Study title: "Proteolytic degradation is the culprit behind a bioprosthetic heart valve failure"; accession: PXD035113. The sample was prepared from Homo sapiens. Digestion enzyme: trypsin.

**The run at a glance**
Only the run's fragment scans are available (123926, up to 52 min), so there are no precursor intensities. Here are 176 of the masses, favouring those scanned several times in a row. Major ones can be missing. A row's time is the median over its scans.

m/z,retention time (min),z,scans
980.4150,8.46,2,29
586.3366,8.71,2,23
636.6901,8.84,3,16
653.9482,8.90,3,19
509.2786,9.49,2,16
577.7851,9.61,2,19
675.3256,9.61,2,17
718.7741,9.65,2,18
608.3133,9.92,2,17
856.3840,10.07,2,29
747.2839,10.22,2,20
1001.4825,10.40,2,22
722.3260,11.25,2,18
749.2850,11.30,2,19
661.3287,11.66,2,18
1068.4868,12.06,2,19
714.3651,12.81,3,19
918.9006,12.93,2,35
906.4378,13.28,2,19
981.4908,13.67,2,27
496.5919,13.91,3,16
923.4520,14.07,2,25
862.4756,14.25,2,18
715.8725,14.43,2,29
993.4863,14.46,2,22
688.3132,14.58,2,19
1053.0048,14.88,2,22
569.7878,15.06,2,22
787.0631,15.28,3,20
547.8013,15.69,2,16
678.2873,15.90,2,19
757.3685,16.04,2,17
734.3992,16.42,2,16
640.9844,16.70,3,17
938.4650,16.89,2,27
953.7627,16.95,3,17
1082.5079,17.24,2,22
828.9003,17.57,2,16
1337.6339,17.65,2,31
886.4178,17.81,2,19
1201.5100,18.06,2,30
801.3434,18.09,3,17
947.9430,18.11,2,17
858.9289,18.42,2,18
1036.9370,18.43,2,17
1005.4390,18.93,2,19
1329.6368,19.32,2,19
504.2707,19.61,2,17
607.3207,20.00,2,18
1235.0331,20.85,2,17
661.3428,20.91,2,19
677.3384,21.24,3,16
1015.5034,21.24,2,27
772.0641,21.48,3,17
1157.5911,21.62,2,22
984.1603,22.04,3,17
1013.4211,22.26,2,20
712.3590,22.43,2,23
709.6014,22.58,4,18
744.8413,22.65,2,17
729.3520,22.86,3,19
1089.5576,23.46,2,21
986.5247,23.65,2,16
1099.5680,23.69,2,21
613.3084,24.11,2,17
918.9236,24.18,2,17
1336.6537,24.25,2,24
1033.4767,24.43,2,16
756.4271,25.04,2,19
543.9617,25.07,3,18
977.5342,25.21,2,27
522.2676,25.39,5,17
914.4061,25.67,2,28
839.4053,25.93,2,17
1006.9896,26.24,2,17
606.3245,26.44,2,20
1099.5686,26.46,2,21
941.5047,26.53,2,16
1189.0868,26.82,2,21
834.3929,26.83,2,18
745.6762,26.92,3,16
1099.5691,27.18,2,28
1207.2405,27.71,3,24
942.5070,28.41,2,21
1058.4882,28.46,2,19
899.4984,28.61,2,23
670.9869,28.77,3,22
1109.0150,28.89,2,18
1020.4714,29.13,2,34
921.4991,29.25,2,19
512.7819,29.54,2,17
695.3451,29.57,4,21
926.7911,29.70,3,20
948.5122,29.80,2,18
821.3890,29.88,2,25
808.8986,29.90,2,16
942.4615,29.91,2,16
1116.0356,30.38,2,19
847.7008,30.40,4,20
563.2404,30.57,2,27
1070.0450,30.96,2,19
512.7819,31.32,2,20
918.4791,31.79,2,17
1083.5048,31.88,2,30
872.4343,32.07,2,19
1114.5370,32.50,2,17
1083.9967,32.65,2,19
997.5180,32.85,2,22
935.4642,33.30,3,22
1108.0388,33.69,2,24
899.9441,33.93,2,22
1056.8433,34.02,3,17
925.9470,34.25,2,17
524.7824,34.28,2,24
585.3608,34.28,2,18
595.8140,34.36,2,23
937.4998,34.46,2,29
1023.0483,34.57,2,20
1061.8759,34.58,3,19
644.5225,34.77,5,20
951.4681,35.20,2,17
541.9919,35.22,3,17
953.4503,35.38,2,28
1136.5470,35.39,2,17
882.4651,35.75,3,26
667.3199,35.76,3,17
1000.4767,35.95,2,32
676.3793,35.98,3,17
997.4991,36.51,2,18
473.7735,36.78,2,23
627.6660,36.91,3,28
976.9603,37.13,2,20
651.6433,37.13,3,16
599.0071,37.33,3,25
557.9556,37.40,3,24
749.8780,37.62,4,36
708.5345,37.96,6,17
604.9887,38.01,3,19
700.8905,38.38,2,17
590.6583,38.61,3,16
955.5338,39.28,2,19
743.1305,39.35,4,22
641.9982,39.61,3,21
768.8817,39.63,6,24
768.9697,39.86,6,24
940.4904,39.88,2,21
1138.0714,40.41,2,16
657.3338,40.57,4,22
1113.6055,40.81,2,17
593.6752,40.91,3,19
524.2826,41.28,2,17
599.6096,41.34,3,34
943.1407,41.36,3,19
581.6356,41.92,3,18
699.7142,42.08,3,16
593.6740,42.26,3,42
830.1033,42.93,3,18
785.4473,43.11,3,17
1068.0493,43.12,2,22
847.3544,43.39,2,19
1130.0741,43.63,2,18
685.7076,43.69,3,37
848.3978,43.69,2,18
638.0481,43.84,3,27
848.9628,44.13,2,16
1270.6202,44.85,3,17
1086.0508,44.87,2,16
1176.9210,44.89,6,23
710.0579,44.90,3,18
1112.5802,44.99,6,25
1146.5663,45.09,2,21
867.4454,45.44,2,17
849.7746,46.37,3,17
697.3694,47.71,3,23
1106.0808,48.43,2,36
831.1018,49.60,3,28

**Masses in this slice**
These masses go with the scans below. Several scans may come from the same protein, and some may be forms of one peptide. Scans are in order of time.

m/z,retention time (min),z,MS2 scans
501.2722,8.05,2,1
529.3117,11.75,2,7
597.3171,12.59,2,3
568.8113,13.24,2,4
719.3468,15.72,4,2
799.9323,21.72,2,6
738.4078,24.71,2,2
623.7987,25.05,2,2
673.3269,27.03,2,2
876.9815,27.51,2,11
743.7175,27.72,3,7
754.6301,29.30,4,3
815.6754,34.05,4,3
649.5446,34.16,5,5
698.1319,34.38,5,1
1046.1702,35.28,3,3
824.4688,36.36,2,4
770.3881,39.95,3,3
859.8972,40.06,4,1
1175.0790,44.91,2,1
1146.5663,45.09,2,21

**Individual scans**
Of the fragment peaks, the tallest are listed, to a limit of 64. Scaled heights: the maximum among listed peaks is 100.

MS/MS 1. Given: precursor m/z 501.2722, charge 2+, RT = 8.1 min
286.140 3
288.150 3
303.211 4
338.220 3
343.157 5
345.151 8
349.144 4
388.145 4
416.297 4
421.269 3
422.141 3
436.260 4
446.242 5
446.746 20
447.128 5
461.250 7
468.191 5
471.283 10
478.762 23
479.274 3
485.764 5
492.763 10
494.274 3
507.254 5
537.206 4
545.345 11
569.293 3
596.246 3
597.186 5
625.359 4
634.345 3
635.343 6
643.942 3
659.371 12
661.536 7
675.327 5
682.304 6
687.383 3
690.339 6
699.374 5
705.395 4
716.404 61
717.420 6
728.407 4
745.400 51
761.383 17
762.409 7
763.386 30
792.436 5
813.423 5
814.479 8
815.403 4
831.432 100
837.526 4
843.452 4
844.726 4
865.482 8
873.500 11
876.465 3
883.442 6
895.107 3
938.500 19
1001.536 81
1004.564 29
Annotated peaks:
m/z 303.211: y2 +KR
m/z 416.297: y3 +I
m/z 545.345: y4 +E
m/z 659.371: y5 +N
m/z 716.404: y6 +G
m/z 831.432: y7 +D
m/z 286.140: b2 +(+57.02)-LD
m/z 343.157: b3 +G
m/z 699.374: y6-NH3
m/z 813.423: y7-H2O
m/z 682.304: b6-NH3
m/z 492.763: parent-NH3++
m/z 1001.536: parent
Best match: (+57.02)-LDGNEIKR
Probability: 80%
Other contenders: nothing close

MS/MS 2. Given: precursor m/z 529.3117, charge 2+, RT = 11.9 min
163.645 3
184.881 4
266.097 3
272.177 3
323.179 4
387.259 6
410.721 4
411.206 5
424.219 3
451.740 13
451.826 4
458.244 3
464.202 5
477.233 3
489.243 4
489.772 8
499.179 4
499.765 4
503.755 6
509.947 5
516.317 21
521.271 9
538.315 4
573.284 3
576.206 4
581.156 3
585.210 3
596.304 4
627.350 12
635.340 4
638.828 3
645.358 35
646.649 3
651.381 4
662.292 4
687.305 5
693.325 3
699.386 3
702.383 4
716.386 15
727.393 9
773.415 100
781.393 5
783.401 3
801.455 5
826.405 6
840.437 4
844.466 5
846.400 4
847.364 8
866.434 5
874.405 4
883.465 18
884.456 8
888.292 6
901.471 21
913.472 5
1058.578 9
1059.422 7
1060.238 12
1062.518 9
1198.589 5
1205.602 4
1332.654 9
Annotated peaks:
m/z 516.317: y4
m/z 645.358: y5 +E
m/z 323.179: y5++
m/z 716.386: y6 +A
m/z 773.415: y7 +G
m/z 627.350: y5-H2O
Best match: RKGAEDLLR
Probability: 90%
Other contenders: nothing close

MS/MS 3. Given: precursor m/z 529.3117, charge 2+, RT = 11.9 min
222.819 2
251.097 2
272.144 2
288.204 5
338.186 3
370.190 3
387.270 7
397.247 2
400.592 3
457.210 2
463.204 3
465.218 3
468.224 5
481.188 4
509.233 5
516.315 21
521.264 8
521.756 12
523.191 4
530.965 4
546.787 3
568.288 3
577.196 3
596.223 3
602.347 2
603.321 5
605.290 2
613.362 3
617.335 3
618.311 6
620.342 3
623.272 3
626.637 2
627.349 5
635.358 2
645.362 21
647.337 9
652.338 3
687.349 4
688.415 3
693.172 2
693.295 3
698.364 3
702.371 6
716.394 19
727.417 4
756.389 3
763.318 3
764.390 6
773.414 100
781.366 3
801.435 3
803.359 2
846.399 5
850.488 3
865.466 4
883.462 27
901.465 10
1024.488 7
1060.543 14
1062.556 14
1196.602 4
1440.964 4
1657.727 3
Same precursor as scan 2 and at about the same time. Shared peaks include that scan's y4, y5, y6 and y7.
Annotated peaks:
m/z 288.204: y2 +LR
m/z 516.315: y4 +DL
m/z 645.362: y5 +E
m/z 716.394: y6 +A
m/z 773.414: y7 +G
m/z 627.349: y5-H2O
m/z 756.389: y7-NH3
Best match: RKGAEDLLR
Probability: 95%
Other contenders: nothing close

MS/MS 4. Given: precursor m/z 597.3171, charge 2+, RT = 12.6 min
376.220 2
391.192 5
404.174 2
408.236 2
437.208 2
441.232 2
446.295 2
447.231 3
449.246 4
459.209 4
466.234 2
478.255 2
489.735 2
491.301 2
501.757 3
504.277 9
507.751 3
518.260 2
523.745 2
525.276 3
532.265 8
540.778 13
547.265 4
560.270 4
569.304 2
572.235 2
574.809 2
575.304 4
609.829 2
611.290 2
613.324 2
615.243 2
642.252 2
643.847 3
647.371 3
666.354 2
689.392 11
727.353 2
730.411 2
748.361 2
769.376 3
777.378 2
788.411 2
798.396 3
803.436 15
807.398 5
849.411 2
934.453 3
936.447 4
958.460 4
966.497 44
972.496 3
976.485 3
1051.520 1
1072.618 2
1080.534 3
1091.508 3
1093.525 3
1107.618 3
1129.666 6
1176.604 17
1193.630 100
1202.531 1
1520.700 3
Annotated peaks:
m/z 504.277: y4
m/z 689.392: y5 +K(+57.02)
m/z 966.497: y7 +YN
m/z 1080.534: y8 +N
m/z 540.778: y8++
m/z 391.192: b3 +LNY
m/z 803.436: b6 +NK(+57.02)L
m/z 532.265: y8-NH3++
m/z 1193.630: parent
Best match: LNYNK(+57.02)LTDR
Probability: 90%
Other contenders: nothing close

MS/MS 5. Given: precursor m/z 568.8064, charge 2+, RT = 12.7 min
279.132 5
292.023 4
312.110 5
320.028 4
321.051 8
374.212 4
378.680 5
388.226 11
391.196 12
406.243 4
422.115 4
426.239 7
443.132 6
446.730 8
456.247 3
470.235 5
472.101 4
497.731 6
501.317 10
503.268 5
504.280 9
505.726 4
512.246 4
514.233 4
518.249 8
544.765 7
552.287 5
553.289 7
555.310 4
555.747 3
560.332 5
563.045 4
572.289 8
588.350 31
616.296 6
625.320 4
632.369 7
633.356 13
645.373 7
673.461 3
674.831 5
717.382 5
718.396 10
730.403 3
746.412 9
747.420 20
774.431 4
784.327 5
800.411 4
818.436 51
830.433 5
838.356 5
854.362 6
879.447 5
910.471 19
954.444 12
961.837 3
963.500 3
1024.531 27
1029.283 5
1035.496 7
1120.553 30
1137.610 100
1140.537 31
Compared with scan 4, this peptide measures about 57.02 Da lighter. The peaks in common include that scan's b3 and y4. Moved by the same mass: that scan's b6 to 746.412, y5 to 632.369.
Annotated peaks:
m/z 504.280: y4
m/z 632.369: y5 +K
m/z 391.196: b3 +LNY
m/z 746.412: b6 +NKL
m/z 446.730: y7-NH3++
m/z 503.268: y8-H2O++
m/z 830.433: b7-NH3
Best match: LNYNKLTDR
Probability: 90%
Other contenders: nothing close
Probably mixed in: C(+57.02)C(+57.02)TESLVNR [z=2] - b3 422.115, y4 501.317, y5 588.350, y7 818.436

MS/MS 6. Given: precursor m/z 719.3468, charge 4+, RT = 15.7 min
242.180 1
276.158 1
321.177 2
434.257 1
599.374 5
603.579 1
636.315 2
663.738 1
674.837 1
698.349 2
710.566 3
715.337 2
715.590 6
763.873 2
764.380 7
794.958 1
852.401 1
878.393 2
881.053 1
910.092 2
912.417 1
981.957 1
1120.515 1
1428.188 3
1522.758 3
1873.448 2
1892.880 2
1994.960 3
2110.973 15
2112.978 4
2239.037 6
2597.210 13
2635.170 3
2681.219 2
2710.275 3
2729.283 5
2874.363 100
Annotated peaks: no assignments
Best match: unknown

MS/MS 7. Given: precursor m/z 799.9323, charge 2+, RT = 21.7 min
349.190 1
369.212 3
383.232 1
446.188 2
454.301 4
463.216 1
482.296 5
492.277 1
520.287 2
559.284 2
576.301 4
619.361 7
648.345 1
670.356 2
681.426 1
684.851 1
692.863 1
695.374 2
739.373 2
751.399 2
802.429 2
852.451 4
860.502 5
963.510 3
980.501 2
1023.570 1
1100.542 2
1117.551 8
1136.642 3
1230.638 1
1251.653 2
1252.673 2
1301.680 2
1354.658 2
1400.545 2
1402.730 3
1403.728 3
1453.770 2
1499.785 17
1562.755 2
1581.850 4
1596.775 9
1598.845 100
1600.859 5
Annotated peaks:
m/z 463.216: y4
m/z 576.301: y5 +L
m/z 739.373: y6 +Y
m/z 852.451: y7 +L
m/z 980.501: y8 +Q
m/z 1117.551: y9 +H
m/z 559.284: y9++
m/z 1230.638: y10 +I
m/z 1301.680: y11 +A
m/z 1402.730: y12 +T
m/z 1499.785: y13 +P
m/z 369.212: b4
m/z 482.296: b5 +I
m/z 619.361: b6 +H
m/z 860.502: b8 +QL
m/z 1023.570: b9 +Y
m/z 1136.642: b10 +L
m/z 1251.653: b11 +D
m/z 446.188: y4-NH3
m/z 1100.542: y9-NH3
m/z 692.863: y12-H2O++
m/z 454.301: a5
m/z 1598.845: parent
m/z 520.287: int. PTAIH
m/z 648.345: int. PTAIHQ
m/z 1403.728: y12 13C
Best match: VPTAIHQLYLDSNK
Probability: 99%
Other contenders: nothing close

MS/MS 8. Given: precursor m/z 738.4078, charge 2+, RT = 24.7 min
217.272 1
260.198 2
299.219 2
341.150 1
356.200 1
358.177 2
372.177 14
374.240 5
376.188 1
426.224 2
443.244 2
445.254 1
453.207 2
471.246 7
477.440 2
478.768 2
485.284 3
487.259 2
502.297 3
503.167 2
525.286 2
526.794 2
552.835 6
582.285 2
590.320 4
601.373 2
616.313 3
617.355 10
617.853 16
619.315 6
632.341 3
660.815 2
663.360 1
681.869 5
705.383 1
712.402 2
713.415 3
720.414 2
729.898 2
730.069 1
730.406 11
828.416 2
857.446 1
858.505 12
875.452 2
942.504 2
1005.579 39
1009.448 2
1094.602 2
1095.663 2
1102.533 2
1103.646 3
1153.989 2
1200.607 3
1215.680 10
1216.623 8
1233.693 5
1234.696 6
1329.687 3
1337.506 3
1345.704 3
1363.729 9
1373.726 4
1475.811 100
Annotated peaks:
m/z 260.198: y2 +LK
m/z 374.240: y3 +N
m/z 502.297: y4 +Q
m/z 601.373: y5 +V
m/z 730.406: y6 +E
m/z 858.505: y7 +K
m/z 1005.579: y8 +F
m/z 552.835: y9++ +V
m/z 1233.693: y10 +E
m/z 617.355: y10++
m/z 681.869: y11++ +E
m/z 372.177: b3 +IEE
m/z 471.246: b4 +V
m/z 875.452: b7 +FKE
m/z 1216.623: b10 +VQN
m/z 1329.687: b11 +L
m/z 712.402: y6-H2O
m/z 1215.680: y10-H2O
m/z 1345.704: y11-NH3
m/z 857.446: b7-H2O
m/z 729.898: parent-NH3++
m/z 1475.811: parent
m/z 358.177: int. EVF-H2O
m/z 376.188: int. EVF
m/z 1234.696: y10 13C
Best match: IEEVFKEVQNLK
Probability: 99%
Other contenders: nothing close

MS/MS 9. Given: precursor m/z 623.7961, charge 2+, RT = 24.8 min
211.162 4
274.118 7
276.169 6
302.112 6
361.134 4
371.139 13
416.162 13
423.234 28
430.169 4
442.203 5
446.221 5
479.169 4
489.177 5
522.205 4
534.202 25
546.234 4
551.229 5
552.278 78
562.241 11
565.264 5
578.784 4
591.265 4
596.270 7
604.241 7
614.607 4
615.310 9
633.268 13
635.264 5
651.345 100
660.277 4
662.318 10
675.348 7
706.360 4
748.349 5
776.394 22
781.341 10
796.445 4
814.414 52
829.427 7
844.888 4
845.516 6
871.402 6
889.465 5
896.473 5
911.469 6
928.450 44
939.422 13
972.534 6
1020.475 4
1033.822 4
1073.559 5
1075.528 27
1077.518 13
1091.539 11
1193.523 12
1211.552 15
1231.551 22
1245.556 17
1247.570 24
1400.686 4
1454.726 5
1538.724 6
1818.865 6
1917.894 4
Annotated peaks:
m/z 276.169: y2 +TR
m/z 423.234: y3 +F
m/z 552.278: y4 +E
m/z 651.345: y5 +V
m/z 814.414: y6 +Y
m/z 928.450: y7 +N
m/z 1075.528: y8 +F
m/z 302.112: b3-NH3
m/z 416.162: b4-NH3
Best match: GNFNYVEFTR
Probability: 99%
Other contenders: nothing close

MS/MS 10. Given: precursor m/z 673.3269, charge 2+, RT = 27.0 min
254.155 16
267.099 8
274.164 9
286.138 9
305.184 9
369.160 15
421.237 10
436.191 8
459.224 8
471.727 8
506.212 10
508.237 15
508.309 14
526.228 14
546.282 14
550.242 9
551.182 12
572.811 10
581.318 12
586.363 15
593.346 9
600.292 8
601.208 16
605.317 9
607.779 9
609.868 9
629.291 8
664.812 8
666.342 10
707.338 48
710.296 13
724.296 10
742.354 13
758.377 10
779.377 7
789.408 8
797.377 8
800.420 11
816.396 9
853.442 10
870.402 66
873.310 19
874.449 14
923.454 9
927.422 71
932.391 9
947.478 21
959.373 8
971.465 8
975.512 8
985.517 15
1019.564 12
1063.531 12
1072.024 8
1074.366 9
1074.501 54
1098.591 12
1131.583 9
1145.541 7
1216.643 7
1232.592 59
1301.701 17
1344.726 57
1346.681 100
Annotated peaks:
m/z 305.184: y3 +SAK
m/z 707.338: y6 +LEC(+57.02)
m/z 870.402: y7 +Y
m/z 927.422: y8 +G
m/z 1074.501: y9 +F
m/z 1145.541: y10 +A
m/z 607.779: y11-H2O++
m/z 254.155: b3-H2O
m/z 664.812: parent-NH3++
Best match: ISAFGYLEC(+57.02)SAK
Probability: 99%
Other contenders: nothing close

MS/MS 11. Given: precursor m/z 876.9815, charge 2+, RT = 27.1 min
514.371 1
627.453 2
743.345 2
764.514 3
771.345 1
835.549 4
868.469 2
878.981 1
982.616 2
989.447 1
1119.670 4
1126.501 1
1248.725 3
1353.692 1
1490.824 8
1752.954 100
Annotated peaks:
m/z 514.371: y4
m/z 627.453: y5 +L
m/z 764.514: y6 +H
m/z 835.549: y7 +A
m/z 982.616: y8 +F
m/z 1119.670: y9 +H
m/z 1248.725: y10 +E
m/z 1490.824: y13 +GGQ
m/z 771.345: b7
m/z 989.447: b9 +FA
m/z 1126.501: b10 +H
m/z 743.345: a7
m/z 868.469: parent-NH3++
m/z 1752.954: parent
Best match: YVGGQEHFAHLLILR
Probability: 99%
Other contenders: nothing close

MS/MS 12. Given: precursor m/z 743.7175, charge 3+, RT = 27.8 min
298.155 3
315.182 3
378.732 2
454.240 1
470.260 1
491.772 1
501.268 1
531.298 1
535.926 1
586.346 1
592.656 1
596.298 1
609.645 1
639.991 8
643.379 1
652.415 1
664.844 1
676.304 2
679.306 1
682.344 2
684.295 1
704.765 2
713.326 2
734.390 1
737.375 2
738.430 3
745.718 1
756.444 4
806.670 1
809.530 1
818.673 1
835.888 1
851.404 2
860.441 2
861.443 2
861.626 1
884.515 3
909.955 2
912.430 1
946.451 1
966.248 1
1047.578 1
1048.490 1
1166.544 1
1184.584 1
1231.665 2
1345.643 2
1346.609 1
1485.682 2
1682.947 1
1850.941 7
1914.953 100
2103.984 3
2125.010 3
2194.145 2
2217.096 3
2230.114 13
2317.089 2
Annotated peaks:
m/z 586.346: y4
m/z 756.444: y6 +GI
m/z 378.732: y6++
m/z 884.515: y7 +Q
m/z 1047.578: y8 +Y
m/z 1231.665: y10 +PS
m/z 1914.953: y16
m/z 315.182: b2 +WK
m/z 1345.643: b11
m/z 664.844: y11-NH3++
m/z 298.155: b2-NH3
Best match: WKPPM(+15.99)IDNPSYQGIWKPR
Probability: 90%
Other contenders: nothing close

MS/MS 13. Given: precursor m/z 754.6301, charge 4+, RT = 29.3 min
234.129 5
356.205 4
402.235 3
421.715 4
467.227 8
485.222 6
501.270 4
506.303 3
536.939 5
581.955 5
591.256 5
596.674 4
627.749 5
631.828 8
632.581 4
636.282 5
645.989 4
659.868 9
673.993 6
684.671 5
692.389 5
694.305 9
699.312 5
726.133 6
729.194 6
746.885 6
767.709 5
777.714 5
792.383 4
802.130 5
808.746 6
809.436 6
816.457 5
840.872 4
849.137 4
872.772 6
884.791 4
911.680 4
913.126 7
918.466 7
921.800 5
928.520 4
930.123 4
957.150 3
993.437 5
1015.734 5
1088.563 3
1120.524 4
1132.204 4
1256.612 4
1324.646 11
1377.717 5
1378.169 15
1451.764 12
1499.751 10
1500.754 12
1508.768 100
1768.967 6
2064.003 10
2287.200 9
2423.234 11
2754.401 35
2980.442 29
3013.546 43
Annotated peaks: no assignments
Best match: unidentified

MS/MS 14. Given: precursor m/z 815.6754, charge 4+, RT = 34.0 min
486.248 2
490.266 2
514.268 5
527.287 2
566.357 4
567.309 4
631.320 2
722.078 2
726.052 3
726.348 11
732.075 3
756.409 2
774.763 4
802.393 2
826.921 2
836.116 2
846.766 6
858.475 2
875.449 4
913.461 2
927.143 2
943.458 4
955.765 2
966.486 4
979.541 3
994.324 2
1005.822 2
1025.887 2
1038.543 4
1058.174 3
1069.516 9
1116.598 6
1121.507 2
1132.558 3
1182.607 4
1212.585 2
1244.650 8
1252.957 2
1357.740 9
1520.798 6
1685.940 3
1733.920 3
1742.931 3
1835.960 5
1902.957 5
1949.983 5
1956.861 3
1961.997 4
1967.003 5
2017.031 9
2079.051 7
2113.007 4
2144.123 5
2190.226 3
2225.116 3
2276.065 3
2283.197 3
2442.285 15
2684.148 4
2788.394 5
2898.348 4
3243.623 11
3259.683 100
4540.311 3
Annotated peaks:
m/z 514.268: y4
m/z 726.348: y6 +PN(+0.98)
m/z 1069.516: y9 +ETI
m/z 1182.607: y10 +I
m/z 1902.957: y16
m/z 2144.123: y18 +QL
m/z 979.541: b9
m/z 490.266: b9++
m/z 1116.598: b10 +H
m/z 1244.650: b11 +Q
m/z 1357.740: b12 +L
m/z 1520.798: b13 +Y
m/z 1835.960: b16 +LDS
m/z 1949.983: b17 +N
m/z 1038.543: b27+++
m/z 943.458: y16-NH3++
m/z 1132.558: y19-NH3++
m/z 966.486: b17-H2O++
m/z 3259.683: parent
Best match: M(+15.99)PPRVPTAIHQLYLDSNKIETIPN(+0.98)GYFK
Probability: 45%
Other contenders: MP(+15.99)PRVPTAIHQLYLDSNKIETIPN(+0.98)GYFK, probability 15%; MPP(+15.99)RVPTAIHQLYLDSNKIETIPN(+0.98)GYFK, probability 15%; MPPRVP(+15.99)TAIHQLYLDSNKIETIPN(+0.98)GYFK, probability 15%

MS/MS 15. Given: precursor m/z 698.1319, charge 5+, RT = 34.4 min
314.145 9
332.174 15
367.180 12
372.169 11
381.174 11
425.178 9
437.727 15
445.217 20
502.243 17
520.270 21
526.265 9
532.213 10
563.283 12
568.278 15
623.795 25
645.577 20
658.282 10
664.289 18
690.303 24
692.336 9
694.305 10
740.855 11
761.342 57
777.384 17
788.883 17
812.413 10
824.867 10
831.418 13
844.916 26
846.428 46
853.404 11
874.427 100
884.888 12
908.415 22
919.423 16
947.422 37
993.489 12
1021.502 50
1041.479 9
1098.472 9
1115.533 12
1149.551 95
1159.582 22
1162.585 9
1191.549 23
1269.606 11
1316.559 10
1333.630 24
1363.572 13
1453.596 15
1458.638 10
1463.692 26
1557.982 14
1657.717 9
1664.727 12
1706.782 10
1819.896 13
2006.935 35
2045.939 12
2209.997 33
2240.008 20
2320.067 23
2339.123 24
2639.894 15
Annotated peaks: no assignments
Best match: none found

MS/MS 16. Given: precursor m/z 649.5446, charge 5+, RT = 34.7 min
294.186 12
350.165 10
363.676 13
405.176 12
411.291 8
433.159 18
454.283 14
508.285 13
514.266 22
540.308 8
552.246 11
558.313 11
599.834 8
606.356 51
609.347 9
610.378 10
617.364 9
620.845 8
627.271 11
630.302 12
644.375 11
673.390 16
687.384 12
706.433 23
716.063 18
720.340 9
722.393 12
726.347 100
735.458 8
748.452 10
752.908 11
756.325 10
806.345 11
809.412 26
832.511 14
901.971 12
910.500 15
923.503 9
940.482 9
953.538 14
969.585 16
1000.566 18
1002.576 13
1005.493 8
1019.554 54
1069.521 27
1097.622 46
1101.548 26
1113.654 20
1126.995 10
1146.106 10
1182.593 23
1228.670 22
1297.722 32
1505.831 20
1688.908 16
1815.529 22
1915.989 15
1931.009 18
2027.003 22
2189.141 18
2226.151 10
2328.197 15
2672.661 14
Annotated peaks:
m/z 294.186: y2 +FK
m/z 514.266: y4 +GY
m/z 726.347: y6 +PN(+0.98)
m/z 363.676: y6++
m/z 940.482: y8 +TI
m/z 1069.521: y9 +E
m/z 1182.593: y10 +I
m/z 1228.670: b11
m/z 752.908: b13++ +LY
m/z 901.971: b16-NH3++
m/z 1915.989: b17-H2O
Best match: MPPRVPTAIHQLYLDSNKIETIPN(+0.98)GYFK
Probability: 90%
Other contenders: nothing close

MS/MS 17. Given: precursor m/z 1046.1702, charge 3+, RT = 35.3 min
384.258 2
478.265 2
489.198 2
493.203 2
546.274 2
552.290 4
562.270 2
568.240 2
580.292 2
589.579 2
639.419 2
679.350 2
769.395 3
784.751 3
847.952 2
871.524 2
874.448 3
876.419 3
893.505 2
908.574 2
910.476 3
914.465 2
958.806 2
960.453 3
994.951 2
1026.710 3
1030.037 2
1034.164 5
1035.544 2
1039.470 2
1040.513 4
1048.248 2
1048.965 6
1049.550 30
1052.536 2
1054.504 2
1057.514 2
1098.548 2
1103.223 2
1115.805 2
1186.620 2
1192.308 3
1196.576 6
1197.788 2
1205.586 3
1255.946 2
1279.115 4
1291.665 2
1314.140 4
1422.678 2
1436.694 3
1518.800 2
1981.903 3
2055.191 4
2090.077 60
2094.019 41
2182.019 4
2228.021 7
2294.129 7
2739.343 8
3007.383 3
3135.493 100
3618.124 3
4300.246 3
Annotated peaks:
m/z 1052.536: y9
m/z 1098.548: y19++
m/z 1205.586: y21++ +DV
m/z 1279.115: y22++ +F
m/z 1436.694: y25++ +MLA
m/z 580.292: b5
m/z 910.476: y16-NH3++
m/z 1196.576: y21-H2O++
m/z 562.270: b5-H2O
m/z 1039.470: b9-NH3
m/z 552.290: a5
m/z 1040.513: parent-NH3+++
Best match: TYMLAFDVN(+0.98)DEKNWGLSVYADKPETTK
Probability: 25%
Other contenders: TYMLAFDVNDEKN(+0.98)WGLSVYADKPETTK, probability 25%

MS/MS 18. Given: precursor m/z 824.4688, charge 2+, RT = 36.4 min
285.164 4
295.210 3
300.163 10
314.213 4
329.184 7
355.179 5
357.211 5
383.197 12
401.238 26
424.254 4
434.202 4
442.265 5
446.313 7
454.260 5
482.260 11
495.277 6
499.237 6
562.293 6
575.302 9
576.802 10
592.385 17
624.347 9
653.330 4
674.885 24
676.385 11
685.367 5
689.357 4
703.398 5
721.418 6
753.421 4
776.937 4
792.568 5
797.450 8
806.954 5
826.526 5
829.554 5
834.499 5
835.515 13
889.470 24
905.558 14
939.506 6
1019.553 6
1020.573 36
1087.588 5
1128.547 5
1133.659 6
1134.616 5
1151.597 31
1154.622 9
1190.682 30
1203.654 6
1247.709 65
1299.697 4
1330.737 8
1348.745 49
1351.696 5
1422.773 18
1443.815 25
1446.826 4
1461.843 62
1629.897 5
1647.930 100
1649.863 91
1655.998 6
Annotated peaks:
m/z 592.385: y5
m/z 721.418: y6 +E
m/z 834.499: y7 +L
m/z 905.558: y8 +A
m/z 1020.573: y9 +D
m/z 1133.659: y10 +L
m/z 1190.682: y11 +G
m/z 1247.709: y12 +G
m/z 624.347: y12++
m/z 1348.745: y13 +T
m/z 674.885: y13++
m/z 1461.843: y14 +L
m/z 401.238: b4
m/z 1330.737: y13-H2O
m/z 1443.815: y14-H2O
m/z 1647.930: parent
m/z 329.184: int. LTGG
Best match: SVLTGGLDALEFIGKK
Probability: 99%
Other contenders: nothing close

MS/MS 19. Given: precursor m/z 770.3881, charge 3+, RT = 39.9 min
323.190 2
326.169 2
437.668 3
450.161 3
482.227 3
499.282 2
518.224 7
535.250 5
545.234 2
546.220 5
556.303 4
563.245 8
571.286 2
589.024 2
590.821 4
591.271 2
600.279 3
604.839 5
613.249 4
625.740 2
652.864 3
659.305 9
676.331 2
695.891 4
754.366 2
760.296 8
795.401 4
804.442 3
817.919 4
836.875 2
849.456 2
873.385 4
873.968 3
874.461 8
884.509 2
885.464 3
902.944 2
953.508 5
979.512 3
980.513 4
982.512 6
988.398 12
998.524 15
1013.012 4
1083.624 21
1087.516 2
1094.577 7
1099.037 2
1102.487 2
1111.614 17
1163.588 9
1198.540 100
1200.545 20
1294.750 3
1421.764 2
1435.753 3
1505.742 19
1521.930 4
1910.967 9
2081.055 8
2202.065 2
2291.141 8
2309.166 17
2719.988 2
Annotated peaks:
m/z 482.227: y3 +C(+57.02)FR
m/z 613.249: y4 +M
m/z 760.296: y5 +M(+15.99)
m/z 873.385: y6 +L
m/z 988.398: y7 +D
m/z 1198.540: y9 +PL
m/z 1505.742: y12 +PPI
m/z 873.968: y14++ +LK
m/z 2081.055: y17 +GNY
m/z 563.245: b5
m/z 676.331: b6 +L
m/z 998.524: b9 +KPP
m/z 1111.614: b10 +I
m/z 556.303: b10++
m/z 604.839: b11++ +P
m/z 591.271: y9-NH3++
m/z 545.234: b5-H2O
m/z 546.220: b5-NH3
m/z 659.305: b6-NH3
m/z 980.513: b9-H2O
m/z 1094.577: b10-NH3
m/z 652.864: b12-NH3++
m/z 535.250: a5
m/z 1083.624: a10
m/z 2309.166: parent
m/z 326.169: int. PLD
m/z 450.161: int. DGNY
Best match: LDGNYLKPPIPLDLM(+15.99)MC(+57.02)FR
Probability: 85%
Other contenders: LDGNYLKPPIPLDLMM(+15.99)C(+57.02)FR, probability 15%

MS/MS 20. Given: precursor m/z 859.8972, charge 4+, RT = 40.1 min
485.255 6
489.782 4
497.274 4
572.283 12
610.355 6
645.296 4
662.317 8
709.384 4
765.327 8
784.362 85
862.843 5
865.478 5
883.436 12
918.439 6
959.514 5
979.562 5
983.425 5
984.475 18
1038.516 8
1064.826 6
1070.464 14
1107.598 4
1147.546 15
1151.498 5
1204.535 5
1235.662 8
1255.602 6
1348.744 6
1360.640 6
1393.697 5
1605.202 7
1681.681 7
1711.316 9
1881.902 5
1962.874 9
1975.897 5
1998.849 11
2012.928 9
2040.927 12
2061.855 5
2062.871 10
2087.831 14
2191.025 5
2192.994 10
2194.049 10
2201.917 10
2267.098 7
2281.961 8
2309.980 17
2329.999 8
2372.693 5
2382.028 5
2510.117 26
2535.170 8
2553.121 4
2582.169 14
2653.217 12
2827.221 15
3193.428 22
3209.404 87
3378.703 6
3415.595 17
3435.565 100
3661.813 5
Annotated peaks:
m/z 485.255: y3 +YFR
m/z 572.283: y4 +S
m/z 784.362: y6 +PD
m/z 883.436: y7 +V
m/z 984.475: y8 +T
m/z 1147.546: y9 +Y
m/z 1360.640: y11 +NV
m/z 2201.917: y17
m/z 2329.999: y18 +Q
m/z 2827.221: y23
m/z 3209.404: y27
m/z 1605.202: y27++
m/z 1070.464: y27+++
m/z 497.274: b5
m/z 610.355: b6 +L
m/z 865.478: b9 +PSA
m/z 489.782: b10++ +L
m/z 1107.598: b11 +E
m/z 1235.662: b12 +Q
m/z 1348.744: b13 +L
m/z 1962.874: b17
m/z 2653.217: b23
m/z 2012.928: b18-CH4SO
Best match: KVPDGLPSALEQLYM(+15.99)EHNNVYTVPDSYFR with a calcium ion in place of two protons (+37.947 Da); the site is not settled
Probability: 80%
Other contenders: KVPDGLPSALEQLYMEH(+15.99)NNVYTVPDSYFR plus a calcium ion in place of two protons (+37.947 Da), site not determined, probability 10%

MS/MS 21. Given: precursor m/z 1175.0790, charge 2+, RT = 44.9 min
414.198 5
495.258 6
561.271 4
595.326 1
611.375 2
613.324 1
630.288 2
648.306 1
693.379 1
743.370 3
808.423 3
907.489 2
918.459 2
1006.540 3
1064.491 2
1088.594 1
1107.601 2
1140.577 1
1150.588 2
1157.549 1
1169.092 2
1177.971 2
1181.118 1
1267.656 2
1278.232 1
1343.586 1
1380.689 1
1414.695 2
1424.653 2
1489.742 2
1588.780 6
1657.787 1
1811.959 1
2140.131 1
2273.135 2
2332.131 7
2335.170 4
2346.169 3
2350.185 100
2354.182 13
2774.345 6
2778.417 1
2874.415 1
Annotated peaks:
m/z 495.258: y4
m/z 808.423: y7 +DVV
m/z 907.489: y8 +V
m/z 1006.540: y9 +V
m/z 1107.601: y10 +T
m/z 1267.656: y11 +C(+57.02)
m/z 1414.695: y12 +F
m/z 1588.780: y14 +SS
m/z 414.198: b3 +(+57.02)-INE
m/z 561.271: b4 +F
m/z 648.306: b5 +S
m/z 1343.586: b11
m/z 630.288: b5-H2O
m/z 743.370: b6-H2O
m/z 1064.491: b9-H2O
m/z 1424.653: b12-H2O
Best match: (+57.02)-INEFSISSFC(+57.02)TVVDVVNFSK
Probability: 70%
Other contenders: nothing close

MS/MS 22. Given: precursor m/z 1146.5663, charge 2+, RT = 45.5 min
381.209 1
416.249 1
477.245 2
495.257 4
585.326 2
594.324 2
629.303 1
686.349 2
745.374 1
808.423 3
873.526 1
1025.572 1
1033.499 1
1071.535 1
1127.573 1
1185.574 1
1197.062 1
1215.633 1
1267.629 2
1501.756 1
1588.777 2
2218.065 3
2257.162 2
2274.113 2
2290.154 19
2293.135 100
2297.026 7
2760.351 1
Annotated peaks:
m/z 381.209: y3 +FSK
m/z 495.257: y4 +N
m/z 594.324: y5 +V
m/z 808.423: y7 +DV
m/z 1267.629: y11
m/z 1501.756: y13 +SF
m/z 1588.777: y14 +S
m/z 477.245: y4-H2O
m/z 686.349: b6-H2O
Best match: INEFSISSFC(+57.02)TVVDVVNFSK
Probability: 90%
Other contenders: nothing close

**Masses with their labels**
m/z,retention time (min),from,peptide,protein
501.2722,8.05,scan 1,(+57.02)-LDGNEIKR (uncertain),"FMOD, if the peptide is right"
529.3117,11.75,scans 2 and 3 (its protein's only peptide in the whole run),RKGAEDLLR,SNX15 (rests on one peptide)
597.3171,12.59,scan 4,LNYNK(+57.02)LTDR,PRELP
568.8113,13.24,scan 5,LNYNKLTDR,PRELP
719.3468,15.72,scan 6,no label,-
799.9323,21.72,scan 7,VPTAIHQLYLDSNK,PRELP
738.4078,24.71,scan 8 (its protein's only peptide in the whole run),IEEVFKEVQNLK,FGL2 (rests on one peptide)
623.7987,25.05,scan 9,GNFNYVEFTR,MYL9
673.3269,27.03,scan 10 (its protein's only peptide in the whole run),ISAFGYLEC(+57.02)SAK,RHOC (rests on one peptide)
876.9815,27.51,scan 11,YVGGQEHFAHLLILR,ORM1
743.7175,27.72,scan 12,WKPPM(+15.99)IDNPSYQGIWKPR,CANX
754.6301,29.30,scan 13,no label,-
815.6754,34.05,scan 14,M(+15.99)PPRVPTAIHQLYLDSNKIETIPN(+0.98)GYFK (site uncertain),PRELP
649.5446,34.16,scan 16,MPPRVPTAIHQLYLDSNKIETIPN(+0.98)GYFK,PRELP
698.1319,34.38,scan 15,no label,-
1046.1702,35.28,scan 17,TYMLAFDVN(+0.98)DEKNWGLSVYADKPETTK (only a guess),"ORM1, if the peptide is right"
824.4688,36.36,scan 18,SVLTGGLDALEFIGKK,FAM114A1
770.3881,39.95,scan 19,LDGNYLKPPIPLDLM(+15.99)MC(+57.02)FR (site uncertain),PRELP
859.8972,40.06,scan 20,KVPDGLPSALEQLYM(+15.99)EHNNVYTVPDSYFR + a calcium ion in place of two protons (+37.947 Da) (site open) (site uncertain),FMOD
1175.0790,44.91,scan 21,(+57.02)-INEFSISSFC(+57.02)TVVDVVNFSK (uncertain),"FMOD, if the peptide is right"
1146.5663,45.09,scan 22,INEFSISSFC(+57.02)TVVDVVNFSK,FMOD

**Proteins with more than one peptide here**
- Scans 4, 5, 7, 14, 16 and 19: 4 peptides of Prolargin (PRELP, P51888). These scans cover residues 236-263, 273-281 and 357-375 of its 382 residues.
- Scans 20 and 22: 2 peptides of Fibromodulin (FMOD, Q06828). These scans cover residues 237-265 and 325-344 of its 376 residues. Scans 1 and 21 may belong here too.